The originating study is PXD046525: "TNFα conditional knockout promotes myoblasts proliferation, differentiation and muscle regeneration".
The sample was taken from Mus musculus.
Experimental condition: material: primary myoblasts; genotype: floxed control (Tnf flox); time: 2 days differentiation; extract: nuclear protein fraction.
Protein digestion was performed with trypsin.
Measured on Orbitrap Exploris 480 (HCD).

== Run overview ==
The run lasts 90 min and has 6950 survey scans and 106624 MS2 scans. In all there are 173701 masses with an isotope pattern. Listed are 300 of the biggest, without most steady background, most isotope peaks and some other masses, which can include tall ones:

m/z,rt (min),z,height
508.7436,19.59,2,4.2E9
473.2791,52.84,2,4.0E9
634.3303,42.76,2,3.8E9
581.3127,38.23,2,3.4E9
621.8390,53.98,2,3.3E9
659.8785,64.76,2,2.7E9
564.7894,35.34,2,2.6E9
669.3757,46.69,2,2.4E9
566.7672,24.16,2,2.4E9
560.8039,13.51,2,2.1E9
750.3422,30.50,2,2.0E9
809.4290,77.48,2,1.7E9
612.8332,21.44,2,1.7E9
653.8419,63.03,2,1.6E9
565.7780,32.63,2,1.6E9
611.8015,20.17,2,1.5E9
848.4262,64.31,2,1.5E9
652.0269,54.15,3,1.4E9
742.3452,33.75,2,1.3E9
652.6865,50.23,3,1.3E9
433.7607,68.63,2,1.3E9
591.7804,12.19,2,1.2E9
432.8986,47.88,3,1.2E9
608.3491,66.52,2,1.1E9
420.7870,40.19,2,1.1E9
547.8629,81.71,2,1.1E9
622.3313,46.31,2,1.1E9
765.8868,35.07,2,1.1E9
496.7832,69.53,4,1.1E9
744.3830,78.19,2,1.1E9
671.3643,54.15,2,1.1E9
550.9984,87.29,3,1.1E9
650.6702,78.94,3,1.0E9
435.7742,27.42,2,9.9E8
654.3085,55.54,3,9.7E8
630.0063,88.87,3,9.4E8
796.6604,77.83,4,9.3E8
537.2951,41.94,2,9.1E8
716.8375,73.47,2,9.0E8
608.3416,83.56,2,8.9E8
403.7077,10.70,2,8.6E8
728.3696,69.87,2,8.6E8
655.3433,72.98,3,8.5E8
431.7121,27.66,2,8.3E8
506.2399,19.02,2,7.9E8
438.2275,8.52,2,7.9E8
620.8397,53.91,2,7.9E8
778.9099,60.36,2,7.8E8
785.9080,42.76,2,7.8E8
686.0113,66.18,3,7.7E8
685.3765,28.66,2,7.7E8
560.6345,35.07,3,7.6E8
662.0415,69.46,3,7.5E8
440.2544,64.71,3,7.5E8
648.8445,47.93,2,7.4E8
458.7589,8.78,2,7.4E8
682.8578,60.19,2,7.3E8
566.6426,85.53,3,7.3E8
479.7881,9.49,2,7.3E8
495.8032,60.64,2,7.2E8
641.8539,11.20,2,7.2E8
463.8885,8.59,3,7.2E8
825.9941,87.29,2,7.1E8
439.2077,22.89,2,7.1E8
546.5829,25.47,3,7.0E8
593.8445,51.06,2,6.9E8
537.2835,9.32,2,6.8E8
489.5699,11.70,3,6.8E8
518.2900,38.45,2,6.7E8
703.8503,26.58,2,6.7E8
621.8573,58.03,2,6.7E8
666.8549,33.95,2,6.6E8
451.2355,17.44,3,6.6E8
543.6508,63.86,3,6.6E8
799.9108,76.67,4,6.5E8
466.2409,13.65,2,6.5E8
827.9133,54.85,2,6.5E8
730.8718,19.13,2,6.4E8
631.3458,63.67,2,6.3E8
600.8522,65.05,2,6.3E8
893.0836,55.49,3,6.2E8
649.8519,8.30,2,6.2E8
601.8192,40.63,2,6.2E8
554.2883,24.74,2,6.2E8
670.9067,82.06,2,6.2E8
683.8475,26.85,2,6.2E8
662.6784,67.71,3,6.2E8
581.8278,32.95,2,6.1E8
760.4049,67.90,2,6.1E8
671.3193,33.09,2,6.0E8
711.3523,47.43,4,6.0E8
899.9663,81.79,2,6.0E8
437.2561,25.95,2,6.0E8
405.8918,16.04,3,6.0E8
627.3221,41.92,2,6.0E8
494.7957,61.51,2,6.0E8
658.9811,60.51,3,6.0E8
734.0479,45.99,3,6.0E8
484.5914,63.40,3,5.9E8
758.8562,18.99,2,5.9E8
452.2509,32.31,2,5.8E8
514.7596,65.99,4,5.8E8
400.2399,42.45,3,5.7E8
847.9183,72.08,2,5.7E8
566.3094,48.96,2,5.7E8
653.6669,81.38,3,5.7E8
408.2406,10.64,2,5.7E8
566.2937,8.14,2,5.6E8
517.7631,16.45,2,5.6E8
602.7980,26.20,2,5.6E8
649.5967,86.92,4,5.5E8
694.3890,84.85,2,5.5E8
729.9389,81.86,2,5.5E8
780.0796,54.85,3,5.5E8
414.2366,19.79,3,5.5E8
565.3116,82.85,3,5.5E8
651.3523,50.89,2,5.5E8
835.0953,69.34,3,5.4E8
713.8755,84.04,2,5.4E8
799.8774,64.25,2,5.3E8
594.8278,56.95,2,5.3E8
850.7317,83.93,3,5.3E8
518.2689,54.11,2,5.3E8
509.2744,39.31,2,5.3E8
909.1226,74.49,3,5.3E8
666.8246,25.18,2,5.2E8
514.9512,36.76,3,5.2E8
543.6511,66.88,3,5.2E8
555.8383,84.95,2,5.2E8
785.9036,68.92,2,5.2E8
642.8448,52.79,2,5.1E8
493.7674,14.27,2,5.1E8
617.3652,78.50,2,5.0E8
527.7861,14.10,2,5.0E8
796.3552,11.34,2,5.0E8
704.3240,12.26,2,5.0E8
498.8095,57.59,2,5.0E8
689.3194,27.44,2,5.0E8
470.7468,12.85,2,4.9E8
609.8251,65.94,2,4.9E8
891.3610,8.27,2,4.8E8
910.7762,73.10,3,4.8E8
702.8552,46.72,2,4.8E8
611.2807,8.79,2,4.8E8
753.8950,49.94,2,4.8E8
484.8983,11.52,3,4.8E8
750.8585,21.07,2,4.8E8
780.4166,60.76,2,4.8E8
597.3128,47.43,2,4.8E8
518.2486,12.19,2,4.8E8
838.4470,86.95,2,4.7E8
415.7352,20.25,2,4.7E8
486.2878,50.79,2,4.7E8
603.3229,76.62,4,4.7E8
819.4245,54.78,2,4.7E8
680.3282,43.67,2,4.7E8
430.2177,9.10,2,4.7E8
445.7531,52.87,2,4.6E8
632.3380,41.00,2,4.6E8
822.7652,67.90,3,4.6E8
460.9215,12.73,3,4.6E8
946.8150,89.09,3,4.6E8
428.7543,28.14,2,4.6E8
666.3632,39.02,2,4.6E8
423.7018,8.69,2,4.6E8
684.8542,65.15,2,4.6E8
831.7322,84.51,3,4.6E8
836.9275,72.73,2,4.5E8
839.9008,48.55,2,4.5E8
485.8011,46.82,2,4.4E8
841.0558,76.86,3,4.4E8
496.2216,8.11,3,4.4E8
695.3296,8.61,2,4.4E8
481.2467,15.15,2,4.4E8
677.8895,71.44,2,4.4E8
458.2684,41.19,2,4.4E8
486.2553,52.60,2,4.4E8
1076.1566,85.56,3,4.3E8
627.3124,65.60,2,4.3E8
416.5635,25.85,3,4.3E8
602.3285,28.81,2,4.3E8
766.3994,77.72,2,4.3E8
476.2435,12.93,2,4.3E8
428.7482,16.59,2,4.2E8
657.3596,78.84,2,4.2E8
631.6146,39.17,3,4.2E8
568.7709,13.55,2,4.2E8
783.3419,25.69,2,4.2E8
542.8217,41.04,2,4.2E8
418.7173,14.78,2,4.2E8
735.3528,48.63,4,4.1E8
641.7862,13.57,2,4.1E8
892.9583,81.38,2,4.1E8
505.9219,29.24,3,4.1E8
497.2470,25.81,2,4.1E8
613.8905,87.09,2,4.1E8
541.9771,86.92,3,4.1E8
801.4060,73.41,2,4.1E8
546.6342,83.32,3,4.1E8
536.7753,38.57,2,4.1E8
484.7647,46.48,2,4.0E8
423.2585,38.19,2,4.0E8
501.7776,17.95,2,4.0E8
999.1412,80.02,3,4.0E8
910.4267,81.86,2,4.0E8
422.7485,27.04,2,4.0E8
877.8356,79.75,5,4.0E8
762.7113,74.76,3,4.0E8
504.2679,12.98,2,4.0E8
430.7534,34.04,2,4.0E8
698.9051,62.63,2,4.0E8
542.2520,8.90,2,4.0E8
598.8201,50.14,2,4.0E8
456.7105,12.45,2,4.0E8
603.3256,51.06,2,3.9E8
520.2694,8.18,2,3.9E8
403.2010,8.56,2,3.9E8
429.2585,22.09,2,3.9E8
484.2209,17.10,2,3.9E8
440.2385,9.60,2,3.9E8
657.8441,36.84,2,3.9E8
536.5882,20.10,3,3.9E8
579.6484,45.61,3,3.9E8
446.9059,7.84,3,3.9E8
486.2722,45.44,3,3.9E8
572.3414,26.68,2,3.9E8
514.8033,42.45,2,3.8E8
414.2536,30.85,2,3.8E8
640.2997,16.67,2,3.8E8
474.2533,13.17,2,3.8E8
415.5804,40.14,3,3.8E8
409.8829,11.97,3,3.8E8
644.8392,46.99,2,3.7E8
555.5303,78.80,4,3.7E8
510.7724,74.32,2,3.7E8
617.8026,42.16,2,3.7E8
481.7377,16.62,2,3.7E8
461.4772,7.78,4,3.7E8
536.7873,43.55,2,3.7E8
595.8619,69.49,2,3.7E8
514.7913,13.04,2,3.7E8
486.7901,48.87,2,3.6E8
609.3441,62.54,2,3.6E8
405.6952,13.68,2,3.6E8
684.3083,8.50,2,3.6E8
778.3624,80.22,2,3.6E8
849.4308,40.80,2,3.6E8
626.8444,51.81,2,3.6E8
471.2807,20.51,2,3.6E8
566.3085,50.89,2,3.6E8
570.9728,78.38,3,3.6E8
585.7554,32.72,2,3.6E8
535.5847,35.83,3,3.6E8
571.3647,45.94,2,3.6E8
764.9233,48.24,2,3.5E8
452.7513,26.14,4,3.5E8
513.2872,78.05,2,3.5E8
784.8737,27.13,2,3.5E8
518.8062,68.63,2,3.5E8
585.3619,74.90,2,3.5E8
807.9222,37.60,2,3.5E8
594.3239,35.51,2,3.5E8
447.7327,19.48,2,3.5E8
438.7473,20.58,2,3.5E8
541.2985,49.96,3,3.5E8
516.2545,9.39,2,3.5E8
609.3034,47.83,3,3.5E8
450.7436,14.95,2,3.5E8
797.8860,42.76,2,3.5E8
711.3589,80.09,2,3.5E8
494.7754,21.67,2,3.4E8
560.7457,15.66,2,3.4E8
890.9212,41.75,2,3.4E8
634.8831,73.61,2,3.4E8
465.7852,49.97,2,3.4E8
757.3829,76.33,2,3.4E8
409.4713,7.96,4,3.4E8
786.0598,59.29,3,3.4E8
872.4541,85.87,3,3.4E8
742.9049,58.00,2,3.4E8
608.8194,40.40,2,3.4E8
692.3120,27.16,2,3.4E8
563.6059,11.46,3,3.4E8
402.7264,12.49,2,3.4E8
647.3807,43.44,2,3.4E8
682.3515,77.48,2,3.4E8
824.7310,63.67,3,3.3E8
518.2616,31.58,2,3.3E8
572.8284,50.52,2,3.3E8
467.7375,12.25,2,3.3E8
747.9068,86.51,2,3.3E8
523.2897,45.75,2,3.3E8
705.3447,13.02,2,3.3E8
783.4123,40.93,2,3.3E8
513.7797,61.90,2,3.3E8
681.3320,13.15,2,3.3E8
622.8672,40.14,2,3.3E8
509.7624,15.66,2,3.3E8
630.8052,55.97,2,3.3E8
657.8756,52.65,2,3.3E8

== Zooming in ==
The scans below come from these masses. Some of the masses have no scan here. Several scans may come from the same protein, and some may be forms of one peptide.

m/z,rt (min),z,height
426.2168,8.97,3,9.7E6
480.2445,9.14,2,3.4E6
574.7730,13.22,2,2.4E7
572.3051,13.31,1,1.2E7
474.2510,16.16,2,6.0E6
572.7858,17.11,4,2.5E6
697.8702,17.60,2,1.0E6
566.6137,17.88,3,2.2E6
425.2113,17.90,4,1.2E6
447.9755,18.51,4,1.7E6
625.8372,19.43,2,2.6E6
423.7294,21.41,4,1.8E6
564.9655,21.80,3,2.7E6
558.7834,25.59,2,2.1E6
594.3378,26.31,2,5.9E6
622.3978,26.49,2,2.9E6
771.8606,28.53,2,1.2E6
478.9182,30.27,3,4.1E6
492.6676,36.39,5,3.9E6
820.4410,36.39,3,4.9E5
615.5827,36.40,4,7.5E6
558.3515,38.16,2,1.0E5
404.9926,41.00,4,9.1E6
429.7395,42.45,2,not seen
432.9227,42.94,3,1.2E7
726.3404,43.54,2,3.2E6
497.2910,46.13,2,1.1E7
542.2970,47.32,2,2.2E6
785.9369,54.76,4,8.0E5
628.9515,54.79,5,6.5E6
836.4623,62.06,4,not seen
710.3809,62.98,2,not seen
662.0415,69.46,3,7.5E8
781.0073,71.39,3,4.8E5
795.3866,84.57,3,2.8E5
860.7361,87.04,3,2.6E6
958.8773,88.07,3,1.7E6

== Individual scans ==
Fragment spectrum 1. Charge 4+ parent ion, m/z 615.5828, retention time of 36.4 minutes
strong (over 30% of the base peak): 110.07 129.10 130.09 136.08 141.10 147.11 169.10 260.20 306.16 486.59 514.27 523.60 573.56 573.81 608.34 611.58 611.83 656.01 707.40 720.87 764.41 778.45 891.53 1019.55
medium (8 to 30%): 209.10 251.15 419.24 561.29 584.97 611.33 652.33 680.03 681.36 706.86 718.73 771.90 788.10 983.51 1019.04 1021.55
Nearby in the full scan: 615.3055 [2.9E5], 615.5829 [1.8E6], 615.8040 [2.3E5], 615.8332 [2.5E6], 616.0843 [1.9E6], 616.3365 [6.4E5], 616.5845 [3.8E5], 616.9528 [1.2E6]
Interpretation: PAHILQEKEEQHQLAVNAYLK (confidence 99%)
From: Eukaryotic translation initiation factor 3 subunit A (Eif3a, P23116)
Ions assigned: 110.07 = imm. H | 129.10 = y1-H2O | 130.09 = y1-NH3 | 136.08 = imm. Y | 141.10 = a2 | 147.11 = y1 | 169.10 = b2 | 209.10 = internal AH | 251.15 = internal HI | 260.20 = y2 | 306.16 = b3 | 419.24 = b4 | 523.60 = b13 3+ | 561.29 = b14 3+ | 573.56 = y19 4+ | 573.81 = y19 4+ 13C | 584.97 = b15 3+ | 608.34 = y5 | 611.33 = precursor-NH3 4+ | 652.33 = b11 2+ | 656.01 = b17 3+ | 707.40 = y6 | 718.73 = y18 3+ | 720.87 = b12 2+ | 764.41 = y19 3+ | 771.90 = y13 2+ | 778.45 = y7 | 788.10 = y20 3+ | 891.53 = y8 | 983.51 = b17 2+ | 1019.04 = b18 2+ | 1019.55 = b18 2+ 13C

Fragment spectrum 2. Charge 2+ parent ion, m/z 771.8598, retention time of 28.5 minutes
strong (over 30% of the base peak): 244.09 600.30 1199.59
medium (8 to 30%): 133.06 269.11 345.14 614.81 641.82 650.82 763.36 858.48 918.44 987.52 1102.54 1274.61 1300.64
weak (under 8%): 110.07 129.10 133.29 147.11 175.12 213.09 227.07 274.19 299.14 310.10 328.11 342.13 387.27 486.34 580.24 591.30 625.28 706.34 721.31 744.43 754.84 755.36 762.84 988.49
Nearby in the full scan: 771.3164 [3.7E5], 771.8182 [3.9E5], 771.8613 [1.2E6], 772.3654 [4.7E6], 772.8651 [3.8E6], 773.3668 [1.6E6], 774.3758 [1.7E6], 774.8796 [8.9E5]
Interpretation: MHN[+0.9840]QIPQITC[+57.0215]DGK (confidence 60%); none of these (confidence 40%)
From: ATP-dependent RNA helicase DDX1 (Ddx1, Q91VR5), if the peptide is right
Ions assigned: 110.07 = imm. H | 129.10 = y1-H2O | 147.11 = y1 | 269.11 = b2 | 580.24 = y5 | 625.28 = b5 | 706.34 = y12 2+ | 763.36 = precursor-NH3 2+ | 918.44 = y8 | 1274.61 = y11

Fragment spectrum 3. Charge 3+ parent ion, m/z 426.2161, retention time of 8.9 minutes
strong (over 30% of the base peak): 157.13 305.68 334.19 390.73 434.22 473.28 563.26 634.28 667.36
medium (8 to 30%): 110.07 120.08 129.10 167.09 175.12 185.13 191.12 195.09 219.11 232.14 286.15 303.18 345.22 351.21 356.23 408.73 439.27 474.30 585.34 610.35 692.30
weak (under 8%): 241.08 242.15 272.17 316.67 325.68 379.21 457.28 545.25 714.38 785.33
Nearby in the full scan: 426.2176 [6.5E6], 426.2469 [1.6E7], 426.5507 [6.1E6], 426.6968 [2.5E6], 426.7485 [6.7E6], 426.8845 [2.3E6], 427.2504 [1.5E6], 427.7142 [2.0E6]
Interpretation: KNLTQEEMQR (confidence 99%)
From: Eukaryotic translation initiation factor 3 subunit A (Eif3a, P23116)
Ions assigned: 175.12 = y1 | 286.15 = y2-NH3 | 303.18 = y2 | 356.23 = b3 | 434.22 = y3 | 439.27 = b4-H2O | 457.28 = b4 | 545.25 = y4-H2O | 563.26 = y4 | 585.34 = b5 | 692.30 = y5 | 714.38 = b6

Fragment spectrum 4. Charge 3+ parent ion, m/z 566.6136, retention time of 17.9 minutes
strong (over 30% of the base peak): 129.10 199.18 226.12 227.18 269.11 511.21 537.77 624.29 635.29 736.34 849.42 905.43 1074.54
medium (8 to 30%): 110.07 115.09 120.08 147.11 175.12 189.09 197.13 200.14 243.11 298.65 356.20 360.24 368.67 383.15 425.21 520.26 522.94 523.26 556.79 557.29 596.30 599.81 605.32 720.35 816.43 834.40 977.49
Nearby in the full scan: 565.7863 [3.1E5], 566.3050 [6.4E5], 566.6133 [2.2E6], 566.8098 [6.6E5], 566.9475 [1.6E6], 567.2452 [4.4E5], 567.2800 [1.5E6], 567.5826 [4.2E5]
Interpretation: MHNQIPQITC[+57.0215]DGKR (confidence 99%)
From: ATP-dependent RNA helicase DDX1 (Ddx1, Q91VR5)
Ions assigned: 110.07 = imm. H | 175.12 = y1 | 226.12 = internal PQ | 243.11 = internal NQ | 269.11 = b2 | 356.20 = internal NQI | 360.24 = y3 | 368.67 = y6 2+ | 383.15 = b3 | 425.21 = b7 2+ | 511.21 = b4 | 522.94 = y13 3+ | 523.26 = b9-H2O 2+ | 537.77 = y9 2+ | 596.30 = a5 | 624.29 = b5 | 635.29 = y5 | 736.34 = y6 | 849.42 = precursor 2+ | 977.49 = y8 | 1074.54 = y9

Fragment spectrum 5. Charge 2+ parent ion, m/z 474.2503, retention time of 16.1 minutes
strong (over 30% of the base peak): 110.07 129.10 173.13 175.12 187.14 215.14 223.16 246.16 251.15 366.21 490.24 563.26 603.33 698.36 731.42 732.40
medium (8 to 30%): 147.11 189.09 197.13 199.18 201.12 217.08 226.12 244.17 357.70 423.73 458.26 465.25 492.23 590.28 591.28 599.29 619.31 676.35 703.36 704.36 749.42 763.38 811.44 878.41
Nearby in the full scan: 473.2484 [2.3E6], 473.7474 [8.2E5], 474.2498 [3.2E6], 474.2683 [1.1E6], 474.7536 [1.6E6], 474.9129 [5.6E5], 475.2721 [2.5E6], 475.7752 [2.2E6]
Interpretation: TDKLWER (confidence 99%)
From: ATP-dependent RNA helicase DDX1 (Ddx1, Q91VR5)
Ions assigned: 175.12 = y1 | 189.09 = a2 | 217.08 = b2 | 357.70 = y5-NH3 2+ | 366.21 = y5 2+ | 423.73 = y6 2+ | 458.26 = b4 | 465.25 = precursor-H2O 2+ | 490.24 = y3 | 603.33 = y4 | 731.42 = y5

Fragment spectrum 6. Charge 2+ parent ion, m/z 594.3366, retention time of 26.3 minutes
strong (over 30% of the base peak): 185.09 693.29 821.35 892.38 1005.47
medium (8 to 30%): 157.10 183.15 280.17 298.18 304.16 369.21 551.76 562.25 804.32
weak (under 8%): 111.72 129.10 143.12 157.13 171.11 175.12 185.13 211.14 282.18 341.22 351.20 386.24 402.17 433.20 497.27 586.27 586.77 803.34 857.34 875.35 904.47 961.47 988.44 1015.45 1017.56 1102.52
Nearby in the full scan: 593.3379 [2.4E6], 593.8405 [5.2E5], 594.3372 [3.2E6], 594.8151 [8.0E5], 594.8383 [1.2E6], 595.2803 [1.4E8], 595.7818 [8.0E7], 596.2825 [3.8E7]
Interpretation: GLLRIM[+15.9949]M[+15.9949]PPK (confidence 90%)
From: Heparan sulfate 2-O-sulfotransferase 1 (Hs2st1, Q8R3H7)
Ions assigned: 129.10 = y1-H2O | 143.12 = a2 | 171.11 = b2 | 341.22 = y3 | 904.47 = y7 | 1017.56 = y8
Apparently also in the isolation window: SPLAQMEEER/2 at m/z 595.28, with 175.12 = y1 | 185.09 = b2 | 298.18 = b3 | 304.16 = y2 | 369.21 = b4 | 433.20 = y3 | 497.27 = b5 | 562.25 = y4 | 693.29 = y5 | 821.35 = y6 | 892.38 = y7 | 1005.47 = y8 | 1102.52 = y9

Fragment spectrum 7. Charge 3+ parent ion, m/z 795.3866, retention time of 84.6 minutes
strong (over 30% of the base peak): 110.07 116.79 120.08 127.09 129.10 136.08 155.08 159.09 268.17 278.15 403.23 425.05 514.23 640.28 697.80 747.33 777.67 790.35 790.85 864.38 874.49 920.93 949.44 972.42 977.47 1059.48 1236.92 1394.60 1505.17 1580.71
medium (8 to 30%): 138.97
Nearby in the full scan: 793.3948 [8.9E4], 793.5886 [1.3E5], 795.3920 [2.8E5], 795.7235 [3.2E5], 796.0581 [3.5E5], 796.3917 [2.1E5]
Interpretation: GPLYLLFSVN[+0.9840]GSGHFC[+57.0215]GVAEMK (confidence 85%); none of these (confidence 15%)
From: YTH domain-containing family protein 3 (Ythdf3, Q8BYK6)
Ions assigned: 110.07 = imm. H | 120.08 = imm. F | 127.09 = a2 | 129.10 = y1-H2O | 136.08 = imm. Y | 155.08 = b2 | 268.17 = b3 | 278.15 = y2 | 640.28 = y12 2+ | 697.80 = y13 2+ | 747.33 = y14 2+ | 790.85 = y15 2+ | 864.38 = y16 2+ | 920.93 = y17 2+ | 977.47 = y18 2+ | 1394.60 = y13

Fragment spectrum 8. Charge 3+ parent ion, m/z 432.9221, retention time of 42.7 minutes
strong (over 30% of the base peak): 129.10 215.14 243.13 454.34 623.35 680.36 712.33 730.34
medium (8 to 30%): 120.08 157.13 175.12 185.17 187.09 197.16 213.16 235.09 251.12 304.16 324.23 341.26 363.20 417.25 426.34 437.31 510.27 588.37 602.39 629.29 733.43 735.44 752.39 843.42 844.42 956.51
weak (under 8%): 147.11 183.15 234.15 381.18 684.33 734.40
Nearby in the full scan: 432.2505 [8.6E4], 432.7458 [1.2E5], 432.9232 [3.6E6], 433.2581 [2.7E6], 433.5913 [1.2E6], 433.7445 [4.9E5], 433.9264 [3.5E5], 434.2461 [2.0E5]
Interpretation: no reliable match

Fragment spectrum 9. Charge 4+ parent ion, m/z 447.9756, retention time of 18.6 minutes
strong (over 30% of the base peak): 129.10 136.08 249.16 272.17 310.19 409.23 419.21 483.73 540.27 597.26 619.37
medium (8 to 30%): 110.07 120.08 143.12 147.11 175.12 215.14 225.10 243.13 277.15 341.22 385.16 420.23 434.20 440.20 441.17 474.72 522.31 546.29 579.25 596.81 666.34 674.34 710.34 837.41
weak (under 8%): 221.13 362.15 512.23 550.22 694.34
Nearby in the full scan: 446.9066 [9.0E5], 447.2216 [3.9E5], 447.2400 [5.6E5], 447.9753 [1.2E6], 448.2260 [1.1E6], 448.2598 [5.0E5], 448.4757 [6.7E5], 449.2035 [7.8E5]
Interpretation: SHTDVGLLEYQHHPR (confidence 99%)
From: Nuclear receptor corepressor 2 (Ncor2, Q9WU42)
Ions assigned: 110.07 = imm. H | 136.08 = imm. Y | 175.12 = y1 | 215.14 = internal LE-CO | 225.10 = b2 | 243.13 = internal LE | 272.17 = y2 | 409.23 = y3 | 419.21 = y6 2+ | 441.17 = b4 | 474.72 = y7-H2O 2+ | 483.73 = y7 2+ | 540.27 = y8 2+ | 546.29 = y4 | 579.25 = b6-H2O | 596.81 = y9 2+ | 597.26 = b6 | 666.34 = y11-NH3 2+ | 674.34 = y5 | 710.34 = b7 | 837.41 = y6

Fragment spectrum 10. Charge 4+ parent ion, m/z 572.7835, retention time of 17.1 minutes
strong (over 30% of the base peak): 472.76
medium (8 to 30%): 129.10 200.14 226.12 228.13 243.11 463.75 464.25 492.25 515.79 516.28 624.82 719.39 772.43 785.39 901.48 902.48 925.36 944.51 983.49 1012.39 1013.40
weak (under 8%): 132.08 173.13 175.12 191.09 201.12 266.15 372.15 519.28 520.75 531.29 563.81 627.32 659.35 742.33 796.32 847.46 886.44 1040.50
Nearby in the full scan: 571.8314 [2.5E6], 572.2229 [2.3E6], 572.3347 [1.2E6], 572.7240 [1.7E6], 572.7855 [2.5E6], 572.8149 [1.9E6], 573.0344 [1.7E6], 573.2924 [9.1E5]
Interpretation: NLAPHHASPDPPAPTSASDLHR (confidence 90%)
From: Nuclear receptor corepressor 2 (Ncor2, Q9WU42)
Ions assigned: 175.12 = y1 | 200.14 = a2 | 228.13 = b2 | 266.15 = internal PPA | 492.25 = y9 2+ | 520.75 = b10 2+ | 624.82 = y12 2+ | 627.32 = y5 | 785.39 = y7 | 886.44 = y8 | 983.49 = y9 | 1040.50 = b10

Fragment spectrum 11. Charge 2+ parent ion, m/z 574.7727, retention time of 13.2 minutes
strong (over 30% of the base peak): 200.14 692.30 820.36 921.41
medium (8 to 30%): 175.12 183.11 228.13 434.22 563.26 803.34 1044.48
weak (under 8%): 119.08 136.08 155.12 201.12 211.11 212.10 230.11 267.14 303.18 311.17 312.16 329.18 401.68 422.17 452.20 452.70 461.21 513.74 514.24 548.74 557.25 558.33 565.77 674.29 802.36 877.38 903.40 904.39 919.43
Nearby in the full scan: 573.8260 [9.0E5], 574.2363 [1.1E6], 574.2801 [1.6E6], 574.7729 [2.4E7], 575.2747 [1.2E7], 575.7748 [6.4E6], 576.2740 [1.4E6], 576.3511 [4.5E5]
Relative to scan 3, this peptide measures about 128.10 Da lighter. Shared peaks include scan 3's y1, y2, y3, y4 and y5. Moved by the same mass: scan 3's b3 to 228.13 (b2 here), b4 to 329.18 (b3 here).
Interpretation: NLTQEEMQR (confidence 99%)
From: Eukaryotic translation initiation factor 3 subunit A (Eif3a, P23116)
Ions assigned: 175.12 = y1 | 200.14 = a2 | 211.11 = b2-NH3 | 212.10 = internal TQ-H2O | 228.13 = b2 | 230.11 = internal TQ | 303.18 = y2 | 311.17 = b3-H2O | 312.16 = b3-NH3 | 329.18 = b3 | 401.68 = y6-H2O 2+ | 434.22 = y3 | 452.20 = y7-H2O 2+ | 452.70 = y7-NH3 2+ | 461.21 = y7 2+ | 563.26 = y4 | 565.77 = precursor-H2O 2+ | 674.29 = y5-H2O | 692.30 = y5 | 802.36 = y6-H2O | 803.34 = y6-NH3 | 820.36 = y6 | 903.40 = y7-H2O | 904.39 = y7-NH3 | 921.41 = y7

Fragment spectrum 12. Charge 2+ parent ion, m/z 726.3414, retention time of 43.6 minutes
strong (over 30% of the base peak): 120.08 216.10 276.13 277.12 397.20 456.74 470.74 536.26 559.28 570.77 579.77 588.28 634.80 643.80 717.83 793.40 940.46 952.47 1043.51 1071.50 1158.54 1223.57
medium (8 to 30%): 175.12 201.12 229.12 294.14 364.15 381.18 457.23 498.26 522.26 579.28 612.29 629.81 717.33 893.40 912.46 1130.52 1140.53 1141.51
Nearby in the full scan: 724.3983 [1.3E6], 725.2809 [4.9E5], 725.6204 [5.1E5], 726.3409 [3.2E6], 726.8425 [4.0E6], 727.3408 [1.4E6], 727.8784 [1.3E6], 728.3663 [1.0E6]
Interpretation: LDSSRPHFMSQF (confidence 99%)
From: Methionine aminopeptidase 1 (Metap1, Q8BP48)
Ions assigned: 120.08 = imm. F | 201.12 = a2 | 216.10 = internal SQ | 229.12 = b2 | 276.13 = y2-H2O | 277.12 = y2-NH3 | 294.14 = y2 | 364.15 = y3-NH3 | 381.18 = y3 | 397.20 = b7 2+ | 470.74 = b8 2+ | 536.26 = b9 2+ | 559.28 = b5 | 570.77 = b10-H2O 2+ | 579.77 = b10 2+ | 612.29 = y10 2+ | 634.80 = b11-H2O 2+ | 643.80 = b11 2+ | 717.33 = precursor-H2O 2+ | 717.83 = precursor-NH3 2+ | 793.40 = b7 | 893.40 = y7 | 940.46 = b8 | 1043.51 = a9 | 1071.50 = b9 | 1140.53 = b10-H2O | 1141.51 = b10-NH3 | 1158.54 = b10 | 1223.57 = y10

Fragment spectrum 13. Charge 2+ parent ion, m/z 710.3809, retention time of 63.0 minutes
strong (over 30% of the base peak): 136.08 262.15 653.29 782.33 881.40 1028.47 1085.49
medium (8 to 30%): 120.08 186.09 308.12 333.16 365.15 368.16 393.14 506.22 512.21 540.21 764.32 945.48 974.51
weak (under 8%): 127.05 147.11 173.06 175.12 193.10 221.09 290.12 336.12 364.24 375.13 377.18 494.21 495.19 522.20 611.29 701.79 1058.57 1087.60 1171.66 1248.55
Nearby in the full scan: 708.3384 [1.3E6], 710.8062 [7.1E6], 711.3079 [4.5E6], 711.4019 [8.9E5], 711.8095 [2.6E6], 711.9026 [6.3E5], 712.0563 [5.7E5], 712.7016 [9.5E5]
Interpretation: ANFLSQQLEEIK (confidence 90%)
From: Filamin-A-interacting protein 1 (Filip1, Q9CS72)
Ions assigned: 120.08 = imm. F | 147.11 = y1 | 186.09 = b2 | 333.16 = b3 | 974.51 = y8 | 1087.60 = y9

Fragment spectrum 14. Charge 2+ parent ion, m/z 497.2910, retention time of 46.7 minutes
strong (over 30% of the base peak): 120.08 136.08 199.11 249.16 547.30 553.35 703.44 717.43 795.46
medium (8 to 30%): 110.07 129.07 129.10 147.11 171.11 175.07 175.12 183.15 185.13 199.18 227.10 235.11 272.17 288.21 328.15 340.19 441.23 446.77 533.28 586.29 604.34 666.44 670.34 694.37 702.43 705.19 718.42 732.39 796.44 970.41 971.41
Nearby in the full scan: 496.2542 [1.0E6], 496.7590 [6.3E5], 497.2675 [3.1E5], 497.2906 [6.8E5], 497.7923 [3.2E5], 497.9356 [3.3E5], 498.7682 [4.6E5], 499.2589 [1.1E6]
Interpretation: TPELPLAPR (confidence 99%)
From: Nuclear receptor corepressor 2 (Ncor2, Q9WU42)
Ions assigned: 171.11 = a2 | 175.12 = y1 | 199.11 = b2 | 272.17 = y2 | 328.15 = b3 | 340.19 = internal PEL | 441.23 = b4 | 446.77 = y8 2+ | 553.35 = y5 | 666.44 = y6 | 795.46 = y7

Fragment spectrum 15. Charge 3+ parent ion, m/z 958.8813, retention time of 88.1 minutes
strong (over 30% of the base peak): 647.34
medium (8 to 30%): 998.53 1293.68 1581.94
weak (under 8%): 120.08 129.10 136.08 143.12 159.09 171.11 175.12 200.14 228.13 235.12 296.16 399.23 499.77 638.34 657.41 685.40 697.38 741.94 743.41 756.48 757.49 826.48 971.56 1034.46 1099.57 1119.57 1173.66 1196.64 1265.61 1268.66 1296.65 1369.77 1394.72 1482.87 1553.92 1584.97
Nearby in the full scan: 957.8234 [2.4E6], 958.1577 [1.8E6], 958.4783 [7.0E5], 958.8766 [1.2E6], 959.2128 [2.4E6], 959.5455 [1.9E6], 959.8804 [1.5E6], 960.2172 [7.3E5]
Interpretation: GIIDLSQVPHLPVLVPPTPGTPATAIDR (confidence 90%)
From: Nuclear receptor corepressor 2 (Ncor2, Q9WU42)
Ions assigned: 143.12 = a2 | 171.11 = b2 | 175.12 = y1 | 200.14 = internal QV-CO | 228.13 = internal QV | 235.12 = internal PH | 296.16 = internal PPT | 399.23 = b4 | 499.77 = y10 2+ | 638.34 = y13-H2O 2+ | 647.34 = y13 2+ | 657.41 = internal PHLPVL | 685.40 = b13 2+ | 741.94 = b14 2+ | 743.41 = y7 | 826.48 = b8 | 998.53 = y10 | 1099.57 = y11 | 1173.66 = b11 | 1196.64 = y12 | 1293.68 = y13 | 1369.77 = b13 | 1482.87 = b14 | 1581.94 = b15

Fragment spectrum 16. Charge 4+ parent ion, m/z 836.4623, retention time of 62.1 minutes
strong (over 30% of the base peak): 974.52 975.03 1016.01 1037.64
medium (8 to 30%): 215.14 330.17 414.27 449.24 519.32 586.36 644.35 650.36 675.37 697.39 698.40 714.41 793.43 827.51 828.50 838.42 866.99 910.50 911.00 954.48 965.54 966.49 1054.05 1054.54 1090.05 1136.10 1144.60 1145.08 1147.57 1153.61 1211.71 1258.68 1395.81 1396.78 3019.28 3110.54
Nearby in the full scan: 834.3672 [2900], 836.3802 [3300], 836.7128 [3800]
Interpretation: LSAEAAHLPHLRPLPESQPSSSPLLQTAPGIK (confidence 90%)
From: Nuclear receptor corepressor 2 (Ncor2, Q9WU42)
Ions assigned: 414.27 = y4 | 519.32 = y10 2+ | 586.36 = y6 | 697.39 = b13 2+ | 698.40 = y14 2+ | 714.41 = y7 | 793.43 = b8 | 827.51 = y8 | 866.99 = b16 2+ | 910.50 = b17 2+ | 911.00 = b17 2+ 13C | 965.54 = b18-H2O 2+ | 974.52 = b18 2+ | 975.03 = b18 2+ 13C | 1037.64 = y10 | 1144.60 = b22-H2O 2+ | 1145.08 = b22-NH3 2+ | 1153.61 = b22 2+ | 1211.71 = y12 | 1258.68 = b24 2+ | 1395.81 = y14

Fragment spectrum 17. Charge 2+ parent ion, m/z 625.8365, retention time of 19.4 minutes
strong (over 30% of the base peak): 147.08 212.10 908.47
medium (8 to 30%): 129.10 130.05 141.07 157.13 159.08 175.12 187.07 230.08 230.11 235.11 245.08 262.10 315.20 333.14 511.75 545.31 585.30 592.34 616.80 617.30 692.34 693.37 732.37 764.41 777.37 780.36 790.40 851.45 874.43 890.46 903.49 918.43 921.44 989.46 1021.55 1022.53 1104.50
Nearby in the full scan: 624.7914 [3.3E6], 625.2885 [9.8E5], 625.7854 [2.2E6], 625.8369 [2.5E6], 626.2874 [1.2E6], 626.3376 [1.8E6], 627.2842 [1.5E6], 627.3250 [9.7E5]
Interpretation: GTALGSATSGSITK (confidence 99%)
From: Nuclear receptor corepressor 2 (Ncor2, Q9WU42)
Ions assigned: 129.10 = y1-H2O | 141.07 = b2-H2O | 159.08 = b2 | 212.10 = b3-H2O | 230.11 = b3 | 333.14 = internal TSGS | 592.34 = y6 | 693.37 = y7 | 764.41 = y8 | 851.45 = y9 | 890.46 = y10-H2O | 908.47 = y10 | 1021.55 = y11

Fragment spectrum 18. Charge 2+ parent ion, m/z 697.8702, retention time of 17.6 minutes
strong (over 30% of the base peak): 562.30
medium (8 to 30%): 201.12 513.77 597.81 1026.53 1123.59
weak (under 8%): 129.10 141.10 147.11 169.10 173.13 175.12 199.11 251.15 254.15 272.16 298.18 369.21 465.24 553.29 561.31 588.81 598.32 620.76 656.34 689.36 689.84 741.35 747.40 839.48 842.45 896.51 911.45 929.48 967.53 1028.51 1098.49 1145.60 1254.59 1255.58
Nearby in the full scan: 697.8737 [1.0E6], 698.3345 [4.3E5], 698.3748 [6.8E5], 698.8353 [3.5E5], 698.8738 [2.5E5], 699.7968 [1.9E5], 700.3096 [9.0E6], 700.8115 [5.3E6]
Interpretation: SLAPPSSSHTAIAR (confidence 90%)
From: Nuclear receptor corepressor 2 (Ncor2, Q9WU42)
Ions assigned: 141.10 = internal AP-CO | 169.10 = internal AP | 173.13 = a2 | 175.12 = y1 | 201.12 = b2 | 254.15 = b3-H2O | 272.16 = b3 | 369.21 = b4 | 465.24 = y9 2+ | 513.77 = y10 2+ | 562.30 = y11 2+ | 588.81 = y12-H2O 2+ | 597.81 = y12 2+ | 689.36 = precursor-NH3 2+ | 842.45 = y8 | 929.48 = y9 | 1026.53 = y10 | 1123.59 = y11

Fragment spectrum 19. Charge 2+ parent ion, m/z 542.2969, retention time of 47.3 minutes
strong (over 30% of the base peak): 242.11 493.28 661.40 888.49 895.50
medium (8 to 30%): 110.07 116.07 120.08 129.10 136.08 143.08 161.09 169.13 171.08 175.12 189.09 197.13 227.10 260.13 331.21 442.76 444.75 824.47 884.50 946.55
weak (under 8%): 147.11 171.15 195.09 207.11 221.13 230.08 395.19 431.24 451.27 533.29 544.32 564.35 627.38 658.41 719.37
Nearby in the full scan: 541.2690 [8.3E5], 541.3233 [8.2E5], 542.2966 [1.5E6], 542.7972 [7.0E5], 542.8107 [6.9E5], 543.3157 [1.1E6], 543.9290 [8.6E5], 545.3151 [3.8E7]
Interpretation: STAYPLLYR (confidence 99%)
From: Nuclear receptor corepressor 2 (Ncor2, Q9WU42)
Ions assigned: 136.08 = imm. Y | 161.09 = a2 | 171.08 = b2-H2O | 175.12 = y1 | 189.09 = b2 | 242.11 = b3-H2O | 260.13 = b3 | 331.21 = y5 2+ | 451.27 = y3 | 533.29 = precursor-H2O 2+ | 564.35 = y4 | 661.40 = y5 | 824.47 = y6 | 895.50 = y7

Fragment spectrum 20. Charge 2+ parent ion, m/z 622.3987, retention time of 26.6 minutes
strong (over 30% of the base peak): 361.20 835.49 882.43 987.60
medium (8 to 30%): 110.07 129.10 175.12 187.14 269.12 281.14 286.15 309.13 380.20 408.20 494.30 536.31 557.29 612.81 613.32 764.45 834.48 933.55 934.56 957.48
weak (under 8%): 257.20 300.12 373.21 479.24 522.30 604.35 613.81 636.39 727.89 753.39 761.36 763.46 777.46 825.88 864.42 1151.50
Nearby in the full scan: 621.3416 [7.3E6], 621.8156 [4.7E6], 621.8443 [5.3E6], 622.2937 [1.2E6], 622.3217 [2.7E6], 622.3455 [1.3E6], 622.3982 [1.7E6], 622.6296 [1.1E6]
Interpretation: KKPIYINVIR (confidence 90%)
From: Heparan sulfate 2-O-sulfotransferase 1 (Hs2st1, Q8R3H7)
Ions assigned: 175.12 = y1 | 257.20 = b2 | 494.30 = y8 2+ | 777.46 = y6 | 987.60 = y8
Apparently also in the isolation window: GGGHVAQIYAIR/2 at m/z 621.34, with 309.13 = b4 | 408.20 = b5 | 479.24 = b6 | 522.30 = y4 | 834.48 = y7 | 933.55 = y8

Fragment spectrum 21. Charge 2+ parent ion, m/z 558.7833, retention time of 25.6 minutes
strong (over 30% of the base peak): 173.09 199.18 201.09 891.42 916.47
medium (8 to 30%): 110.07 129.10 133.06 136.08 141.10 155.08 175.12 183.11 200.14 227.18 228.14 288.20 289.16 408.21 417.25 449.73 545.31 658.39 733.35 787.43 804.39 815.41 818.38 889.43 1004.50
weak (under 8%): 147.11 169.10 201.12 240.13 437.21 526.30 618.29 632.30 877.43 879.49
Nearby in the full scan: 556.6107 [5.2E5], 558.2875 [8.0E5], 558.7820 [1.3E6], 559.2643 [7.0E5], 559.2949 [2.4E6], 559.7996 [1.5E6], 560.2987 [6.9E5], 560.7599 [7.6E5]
Interpretation: AEEELQELR (confidence 99%)
From: Filamin-A-interacting protein 1 (Filip1, Q9CS72)
Ions assigned: 173.09 = a2 | 175.12 = y1 | 201.09 = b2 | 288.20 = y2 | 417.25 = y3 | 545.31 = y4 | 658.39 = y5 | 787.43 = y6 | 916.47 = y7

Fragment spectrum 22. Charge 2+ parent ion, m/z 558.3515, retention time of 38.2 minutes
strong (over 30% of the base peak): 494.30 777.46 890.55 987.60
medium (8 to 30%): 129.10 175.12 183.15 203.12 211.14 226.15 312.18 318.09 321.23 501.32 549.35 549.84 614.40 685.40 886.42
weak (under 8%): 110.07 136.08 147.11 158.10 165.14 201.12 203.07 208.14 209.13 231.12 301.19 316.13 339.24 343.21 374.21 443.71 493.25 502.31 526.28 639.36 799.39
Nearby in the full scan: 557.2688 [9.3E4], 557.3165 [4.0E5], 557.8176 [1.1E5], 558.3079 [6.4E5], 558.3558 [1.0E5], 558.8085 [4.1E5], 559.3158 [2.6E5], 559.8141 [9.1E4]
Relative to scan 20, this peptide measures about 128.09 Da lighter. Recurring here: that scan's y1, y6, y8 and y8 2+.
Interpretation: KPIYINVIR (confidence 99%)
From: Heparan sulfate 2-O-sulfotransferase 1 (Hs2st1, Q8R3H7)
Ions assigned: 136.08 = imm. Y | 175.12 = y1 | 183.15 = internal PI-CO | 208.14 = b2-H2O | 209.13 = b2-NH3 | 211.14 = internal PI | 226.15 = b2 | 321.23 = b3-H2O | 339.24 = b3 | 374.21 = internal PIY | 494.30 = y8 2+ | 501.32 = y4 | 502.31 = b4 | 549.35 = precursor-H2O 2+ | 549.84 = precursor-NH3 2+ | 614.40 = y5 | 777.46 = y6 | 890.55 = y7 | 987.60 = y8

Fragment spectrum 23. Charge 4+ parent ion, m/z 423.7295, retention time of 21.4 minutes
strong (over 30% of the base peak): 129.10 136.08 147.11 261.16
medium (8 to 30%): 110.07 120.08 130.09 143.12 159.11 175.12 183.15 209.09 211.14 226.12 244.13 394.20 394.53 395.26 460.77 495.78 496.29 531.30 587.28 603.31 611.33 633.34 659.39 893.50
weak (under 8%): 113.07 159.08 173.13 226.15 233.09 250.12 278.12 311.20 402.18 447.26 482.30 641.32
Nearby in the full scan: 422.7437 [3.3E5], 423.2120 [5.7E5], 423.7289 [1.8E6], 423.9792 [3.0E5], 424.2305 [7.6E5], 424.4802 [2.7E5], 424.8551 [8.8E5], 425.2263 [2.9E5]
Interpretation: KPPKPQLMANYYNK (confidence 99%)
From: Eukaryotic translation initiation factor 3 subunit A (Eif3a, P23116)
Ions assigned: 129.10 = y1-H2O | 130.09 = y1-NH3 | 136.08 = imm. Y | 147.11 = y1 | 226.12 = internal PQ | 226.15 = b2 | 244.13 = y2-NH3 | 250.12 = internal NY-CO | 261.16 = y2 | 278.12 = internal NY | 395.26 = b7 2+ | 460.77 = b8 2+ | 496.29 = b9 2+ | 587.28 = y4 | 659.39 = b6-NH3

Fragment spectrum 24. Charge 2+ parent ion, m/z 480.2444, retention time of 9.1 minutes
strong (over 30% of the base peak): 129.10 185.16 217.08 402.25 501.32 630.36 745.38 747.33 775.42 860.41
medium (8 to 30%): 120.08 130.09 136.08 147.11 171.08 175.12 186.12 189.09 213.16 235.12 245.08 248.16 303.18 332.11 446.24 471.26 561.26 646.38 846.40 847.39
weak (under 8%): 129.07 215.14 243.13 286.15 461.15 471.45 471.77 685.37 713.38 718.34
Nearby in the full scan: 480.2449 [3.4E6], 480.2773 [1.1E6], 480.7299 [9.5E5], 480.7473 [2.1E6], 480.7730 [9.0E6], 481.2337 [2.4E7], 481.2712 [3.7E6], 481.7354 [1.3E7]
Interpretation: IVGEDSPSR (confidence 99%)
From: Nuclear receptor corepressor 2 (Ncor2, Q9WU42)
Ions assigned: 175.12 = y1 | 185.16 = a2 | 213.16 = b2 | 446.24 = y4 | 561.26 = y5 | 747.33 = y7 | 846.40 = y8
Apparently also in the isolation window: TDDEVVQR/2 at m/z 481.23, with 217.08 = b2 | 303.18 = y2 | 332.11 = b3 | 402.25 = y3 | 461.15 = b4 | 501.32 = y4 | 630.36 = y5 | 745.38 = y6 | 860.41 = y7

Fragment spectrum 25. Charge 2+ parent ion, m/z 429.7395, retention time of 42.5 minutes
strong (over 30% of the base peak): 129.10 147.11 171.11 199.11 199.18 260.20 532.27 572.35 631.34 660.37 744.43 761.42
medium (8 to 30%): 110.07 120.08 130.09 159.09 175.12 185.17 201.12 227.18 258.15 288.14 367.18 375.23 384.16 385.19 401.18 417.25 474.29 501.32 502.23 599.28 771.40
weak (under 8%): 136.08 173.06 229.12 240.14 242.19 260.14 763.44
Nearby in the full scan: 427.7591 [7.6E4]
Interpretation: PTWVDLK (confidence 99%)
From: ATP-dependent RNA helicase DDX1 (Ddx1, Q91VR5)
Ions assigned: 129.10 = y1-H2O | 130.09 = y1-NH3 | 147.11 = y1 | 159.09 = imm. W | 171.11 = a2 | 199.11 = b2 | 201.12 = internal DL-CO | 229.12 = internal DL | 242.19 = y2-H2O | 260.14 = internal TW-CO | 260.20 = y2 | 288.14 = internal TW | 367.18 = b3-H2O | 375.23 = y3 | 385.19 = b3 | 401.18 = internal WVD | 474.29 = y4 | 502.23 = internal TWVD | 599.28 = b5 | 660.37 = y5 | 761.42 = y6

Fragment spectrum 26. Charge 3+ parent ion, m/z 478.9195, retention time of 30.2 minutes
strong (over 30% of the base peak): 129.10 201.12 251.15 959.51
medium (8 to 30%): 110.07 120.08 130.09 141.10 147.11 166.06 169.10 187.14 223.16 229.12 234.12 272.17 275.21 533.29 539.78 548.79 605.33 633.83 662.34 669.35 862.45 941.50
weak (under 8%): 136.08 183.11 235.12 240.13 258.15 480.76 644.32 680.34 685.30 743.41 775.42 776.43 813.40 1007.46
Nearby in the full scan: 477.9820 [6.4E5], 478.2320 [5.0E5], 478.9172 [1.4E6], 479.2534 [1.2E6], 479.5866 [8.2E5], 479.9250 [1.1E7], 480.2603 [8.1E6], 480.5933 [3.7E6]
Interpretation: PAYFQRPEN[+0.9840]ALK (confidence 55%); none of these (confidence 45%)
From: Eukaryotic translation initiation factor 3 subunit A (Eif3a, P23116), if the peptide is right
Ions assigned: 120.08 = imm. F | 129.10 = y1-H2O | 130.09 = y1-NH3 | 136.08 = imm. Y | 141.10 = a2 | 147.11 = y1 | 169.10 = b2 | 633.83 = y10 2+ | 669.35 = y11 2+

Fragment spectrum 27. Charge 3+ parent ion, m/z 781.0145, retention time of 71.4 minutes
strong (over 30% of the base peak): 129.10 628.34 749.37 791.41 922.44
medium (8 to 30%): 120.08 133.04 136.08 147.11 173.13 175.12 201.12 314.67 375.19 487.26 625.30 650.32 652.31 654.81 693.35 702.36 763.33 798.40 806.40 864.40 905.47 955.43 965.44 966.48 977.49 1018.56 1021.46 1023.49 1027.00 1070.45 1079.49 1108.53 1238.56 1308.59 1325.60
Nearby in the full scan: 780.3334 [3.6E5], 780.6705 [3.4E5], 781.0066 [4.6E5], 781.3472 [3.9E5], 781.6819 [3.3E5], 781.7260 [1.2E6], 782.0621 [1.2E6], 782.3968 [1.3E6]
Interpretation: EVC[+57.0215]SWTVEGDVNTDPWAGYR (confidence 90%)
From: Methionine aminopeptidase 1 (Metap1, Q8BP48)
Ions assigned: 133.04 = imm. C(cam) | 136.08 = imm. Y | 175.12 = y1 | 201.12 = a2 | 375.19 = y6 2+ | 652.31 = y5 | 749.37 = y6 | 864.40 = y7 | 965.44 = y8 | 1079.49 = y9

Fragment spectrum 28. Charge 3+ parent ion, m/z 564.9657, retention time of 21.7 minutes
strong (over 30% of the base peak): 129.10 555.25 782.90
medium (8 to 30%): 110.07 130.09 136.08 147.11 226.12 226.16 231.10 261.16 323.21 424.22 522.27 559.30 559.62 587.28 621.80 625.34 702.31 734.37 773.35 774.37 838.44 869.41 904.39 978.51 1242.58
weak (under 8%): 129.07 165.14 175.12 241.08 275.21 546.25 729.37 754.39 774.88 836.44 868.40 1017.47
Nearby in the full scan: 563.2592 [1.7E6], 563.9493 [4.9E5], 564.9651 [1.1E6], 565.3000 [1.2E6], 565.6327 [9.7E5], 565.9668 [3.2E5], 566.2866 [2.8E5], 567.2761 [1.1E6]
Relative to scan 23, this peptide measures about 0.99 Da heavier. The peaks in common include scan 23's b2, y1, y2 and y4.
Interpretation: KPPKPQLMAN[+0.9840]YYNK (confidence 99%)
From: Eukaryotic translation initiation factor 3 subunit A (Eif3a, P23116)
Ions assigned: 129.10 = y1-H2O | 130.09 = y1-NH3 | 136.08 = imm. Y | 147.11 = y1 | 226.12 = internal PQ | 226.16 = b2 | 261.16 = y2 | 323.21 = b3 | 424.22 = y3 | 522.27 = y13 3+ | 559.30 = precursor-NH3 3+ | 587.28 = y4 | 621.80 = y10 2+ | 702.31 = y5 | 734.37 = y12 2+ | 773.35 = y6 | 782.90 = y13 2+ | 904.39 = y7 | 1017.47 = y8 | 1242.58 = y10

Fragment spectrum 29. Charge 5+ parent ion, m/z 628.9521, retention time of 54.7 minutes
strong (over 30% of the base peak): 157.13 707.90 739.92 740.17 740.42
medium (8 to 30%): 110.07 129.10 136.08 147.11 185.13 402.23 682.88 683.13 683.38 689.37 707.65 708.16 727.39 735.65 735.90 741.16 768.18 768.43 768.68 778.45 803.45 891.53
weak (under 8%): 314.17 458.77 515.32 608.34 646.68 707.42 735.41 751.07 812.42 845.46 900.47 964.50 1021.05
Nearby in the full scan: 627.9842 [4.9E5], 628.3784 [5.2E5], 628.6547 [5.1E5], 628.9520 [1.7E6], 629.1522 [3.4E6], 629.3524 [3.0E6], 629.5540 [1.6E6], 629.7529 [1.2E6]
Against scan 1, the neutral mass is about 681.42 Da heavier. Recurring here: that scan's y1, y5, y7 and y8.
Interpretation: ALEVIRPAHILQEKEEQHQLAVNAYLK (confidence 90%)
From: Eukaryotic translation initiation factor 3 subunit A (Eif3a, P23116)
Ions assigned: 110.07 = imm. H | 129.10 = y1-H2O | 136.08 = imm. Y | 147.11 = y1 | 157.13 = a2 | 185.13 = b2 | 314.17 = b3 | 608.34 = y5 | 778.45 = y7 | 891.53 = y8 | 900.47 = y15 2+ | 964.50 = y16 2+ | 1021.05 = y17 2+

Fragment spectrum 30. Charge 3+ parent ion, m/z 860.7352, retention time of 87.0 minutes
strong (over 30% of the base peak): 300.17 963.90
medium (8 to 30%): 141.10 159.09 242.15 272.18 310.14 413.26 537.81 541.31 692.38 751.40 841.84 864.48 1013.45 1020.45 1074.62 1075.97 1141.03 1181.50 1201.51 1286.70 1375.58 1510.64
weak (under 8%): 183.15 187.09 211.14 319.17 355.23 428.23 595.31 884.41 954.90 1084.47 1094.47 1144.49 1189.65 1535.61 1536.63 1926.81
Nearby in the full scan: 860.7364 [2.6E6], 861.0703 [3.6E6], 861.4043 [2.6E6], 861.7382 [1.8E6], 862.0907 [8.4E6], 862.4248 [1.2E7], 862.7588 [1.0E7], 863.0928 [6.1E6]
Interpretation: LWLQIPFFC[+57.0215]GHSSEC[+57.0215]WNVGSR (confidence 99%)
From: Heparan sulfate 2-O-sulfotransferase 1 (Hs2st1, Q8R3H7)
Ions assigned: 159.09 = imm. W | 183.15 = internal IP-CO | 211.14 = internal IP | 242.15 = internal LQ | 272.18 = a2 | 300.17 = b2 | 319.17 = y3 | 355.23 = internal LQI | 413.26 = b3 | 428.23 = internal WLQ | 541.31 = b4 | 841.84 = y14 2+ | 954.90 = y16-H2O 2+ | 963.90 = y16 2+ | 1020.45 = y17 2+ | 1075.97 = y18-NH3 2+ | 1084.47 = y18 2+ | 1094.47 = y9 | 1141.03 = y19 2+ | 1181.50 = y10 | 1375.58 = y12 | 1535.61 = y13 | 1926.81 = y16

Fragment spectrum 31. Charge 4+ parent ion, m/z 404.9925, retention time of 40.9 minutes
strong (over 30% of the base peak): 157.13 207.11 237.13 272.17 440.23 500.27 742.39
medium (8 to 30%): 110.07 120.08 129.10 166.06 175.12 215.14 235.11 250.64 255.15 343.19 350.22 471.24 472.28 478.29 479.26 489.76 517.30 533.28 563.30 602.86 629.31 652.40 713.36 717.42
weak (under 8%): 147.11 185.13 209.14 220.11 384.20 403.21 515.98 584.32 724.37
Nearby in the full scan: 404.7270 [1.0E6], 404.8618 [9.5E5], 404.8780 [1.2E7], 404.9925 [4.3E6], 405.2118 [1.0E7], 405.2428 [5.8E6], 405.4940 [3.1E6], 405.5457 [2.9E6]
Interpretation: ALEVIRPAHILQEK (confidence 90%)
From: Eukaryotic translation initiation factor 3 subunit A (Eif3a, P23116)
Ions assigned: 110.07 = imm. H | 129.10 = y1-H2O | 147.11 = y1 | 157.13 = a2 | 185.13 = b2 | 478.29 = y12 3+ | 515.98 = y13 3+ | 517.30 = y4 | 602.86 = y10 2+ | 652.40 = y11 2+

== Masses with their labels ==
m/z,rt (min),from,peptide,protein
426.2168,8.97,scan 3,KNLTQEEMQR,Eif3a
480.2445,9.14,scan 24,IVGEDSPSR,Ncor2
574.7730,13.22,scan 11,NLTQEEMQR,Eif3a
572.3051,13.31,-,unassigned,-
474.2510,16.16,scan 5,TDKLWER,Ddx1
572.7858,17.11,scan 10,NLAPHHASPDPPAPTSASDLHR,Ncor2
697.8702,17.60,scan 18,SLAPPSSSHTAIAR,Ncor2
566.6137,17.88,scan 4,MHNQIPQITC[+57.0215]DGKR,Ddx1
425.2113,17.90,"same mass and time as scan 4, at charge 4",MHNQIPQITC[+57.0215]DGKR,Ddx1
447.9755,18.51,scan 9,SHTDVGLLEYQHHPR,Ncor2
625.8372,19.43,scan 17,GTALGSATSGSITK,Ncor2
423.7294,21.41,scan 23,KPPKPQLMANYYNK,Eif3a
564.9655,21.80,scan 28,KPPKPQLMAN[+0.9840]YYNK,Eif3a
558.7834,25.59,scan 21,AEEELQELR,Filip1
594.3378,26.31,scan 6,GLLRIM[+15.9949]M[+15.9949]PPK,Hs2st1
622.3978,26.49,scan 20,KKPIYINVIR,Hs2st1
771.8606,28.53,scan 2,MHN[+0.9840]QIPQITC[+57.0215]DGK (uncertain),"Ddx1, if the peptide is right"
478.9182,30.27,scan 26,PAYFQRPEN[+0.9840]ALK (uncertain),"Eif3a, if the peptide is right"
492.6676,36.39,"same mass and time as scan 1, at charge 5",PAHILQEKEEQHQLAVNAYLK,Eif3a
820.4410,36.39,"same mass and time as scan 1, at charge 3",PAHILQEKEEQHQLAVNAYLK,Eif3a
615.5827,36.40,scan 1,PAHILQEKEEQHQLAVNAYLK,Eif3a
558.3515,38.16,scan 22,KPIYINVIR,Hs2st1
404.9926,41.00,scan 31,ALEVIRPAHILQEK,Eif3a
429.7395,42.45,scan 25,PTWVDLK,Ddx1
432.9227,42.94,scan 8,unassigned,-
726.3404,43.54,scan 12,LDSSRPHFMSQF,Metap1
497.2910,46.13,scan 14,TPELPLAPR,Ncor2
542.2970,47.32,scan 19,STAYPLLYR,Ncor2
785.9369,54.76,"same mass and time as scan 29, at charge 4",ALEVIRPAHILQEKEEQHQLAVNAYLK,Eif3a
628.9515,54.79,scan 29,ALEVIRPAHILQEKEEQHQLAVNAYLK,Eif3a
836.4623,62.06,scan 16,LSAEAAHLPHLRPLPESQPSSSPLLQTAPGIK,Ncor2
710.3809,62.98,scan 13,ANFLSQQLEEIK,Filip1
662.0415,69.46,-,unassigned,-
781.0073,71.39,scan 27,EVC[+57.0215]SWTVEGDVNTDPWAGYR,Metap1
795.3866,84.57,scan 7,GPLYLLFSVN[+0.9840]GSGHFC[+57.0215]GVAEMK,Ythdf3
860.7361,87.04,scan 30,LWLQIPFFC[+57.0215]GHSSEC[+57.0215]WNVGSR,Hs2st1
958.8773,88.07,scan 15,GIIDLSQVPHLPVLVPPTPGTPATAIDR,Ncor2

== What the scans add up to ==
- Scans 1, 3, 11, 23, 28, 29 and 31: 6 peptides of Eukaryotic translation initiation factor 3 subunit A (Eif3a, P23116). These scans cover residues 265-278, 308-317 and 533-559 of its 1344 residues. Scan 26 may belong here too.
- Scans 4, 5 and 25: 3 peptides of ATP-dependent RNA helicase DDX1 (Ddx1, Q91VR5). These scans cover residues 387-400, 426-432 and 452-458 of its 740 residues. Scan 2 may belong here too.
- Scans 6, 20, 22 and 30: 4 peptides of Heparan sulfate 2-O-sulfotransferase 1 (Hs2st1, Q8R3H7). These scans cover residues 2-11, 155-164 and 214-234 of its 356 residues.
- Scans 9, 10, 14, 15, 16, 17, 18, 19 and 24: 9 peptides of Nuclear receptor corepressor 2 (Ncor2, Q9WU42). These scans cover residues 33-47, 1168-1181, 1215-1223, 1406-1414, 1701-1728, 1938-1951, 1956-1977, 2051-2082 and 2194-2202 of its 2472 residues.
- Scans 12 and 27: 2 peptides of Methionine aminopeptidase 1 (Metap1, Q8BP48). These scans cover residues 63-82 and 375-386 of its 386 residues.
- Scans 13 and 21: 2 peptides of Filamin-A-interacting protein 1 (Filip1, Q9CS72). These scans cover residues 355-363 and 674-685 of its 1214 residues.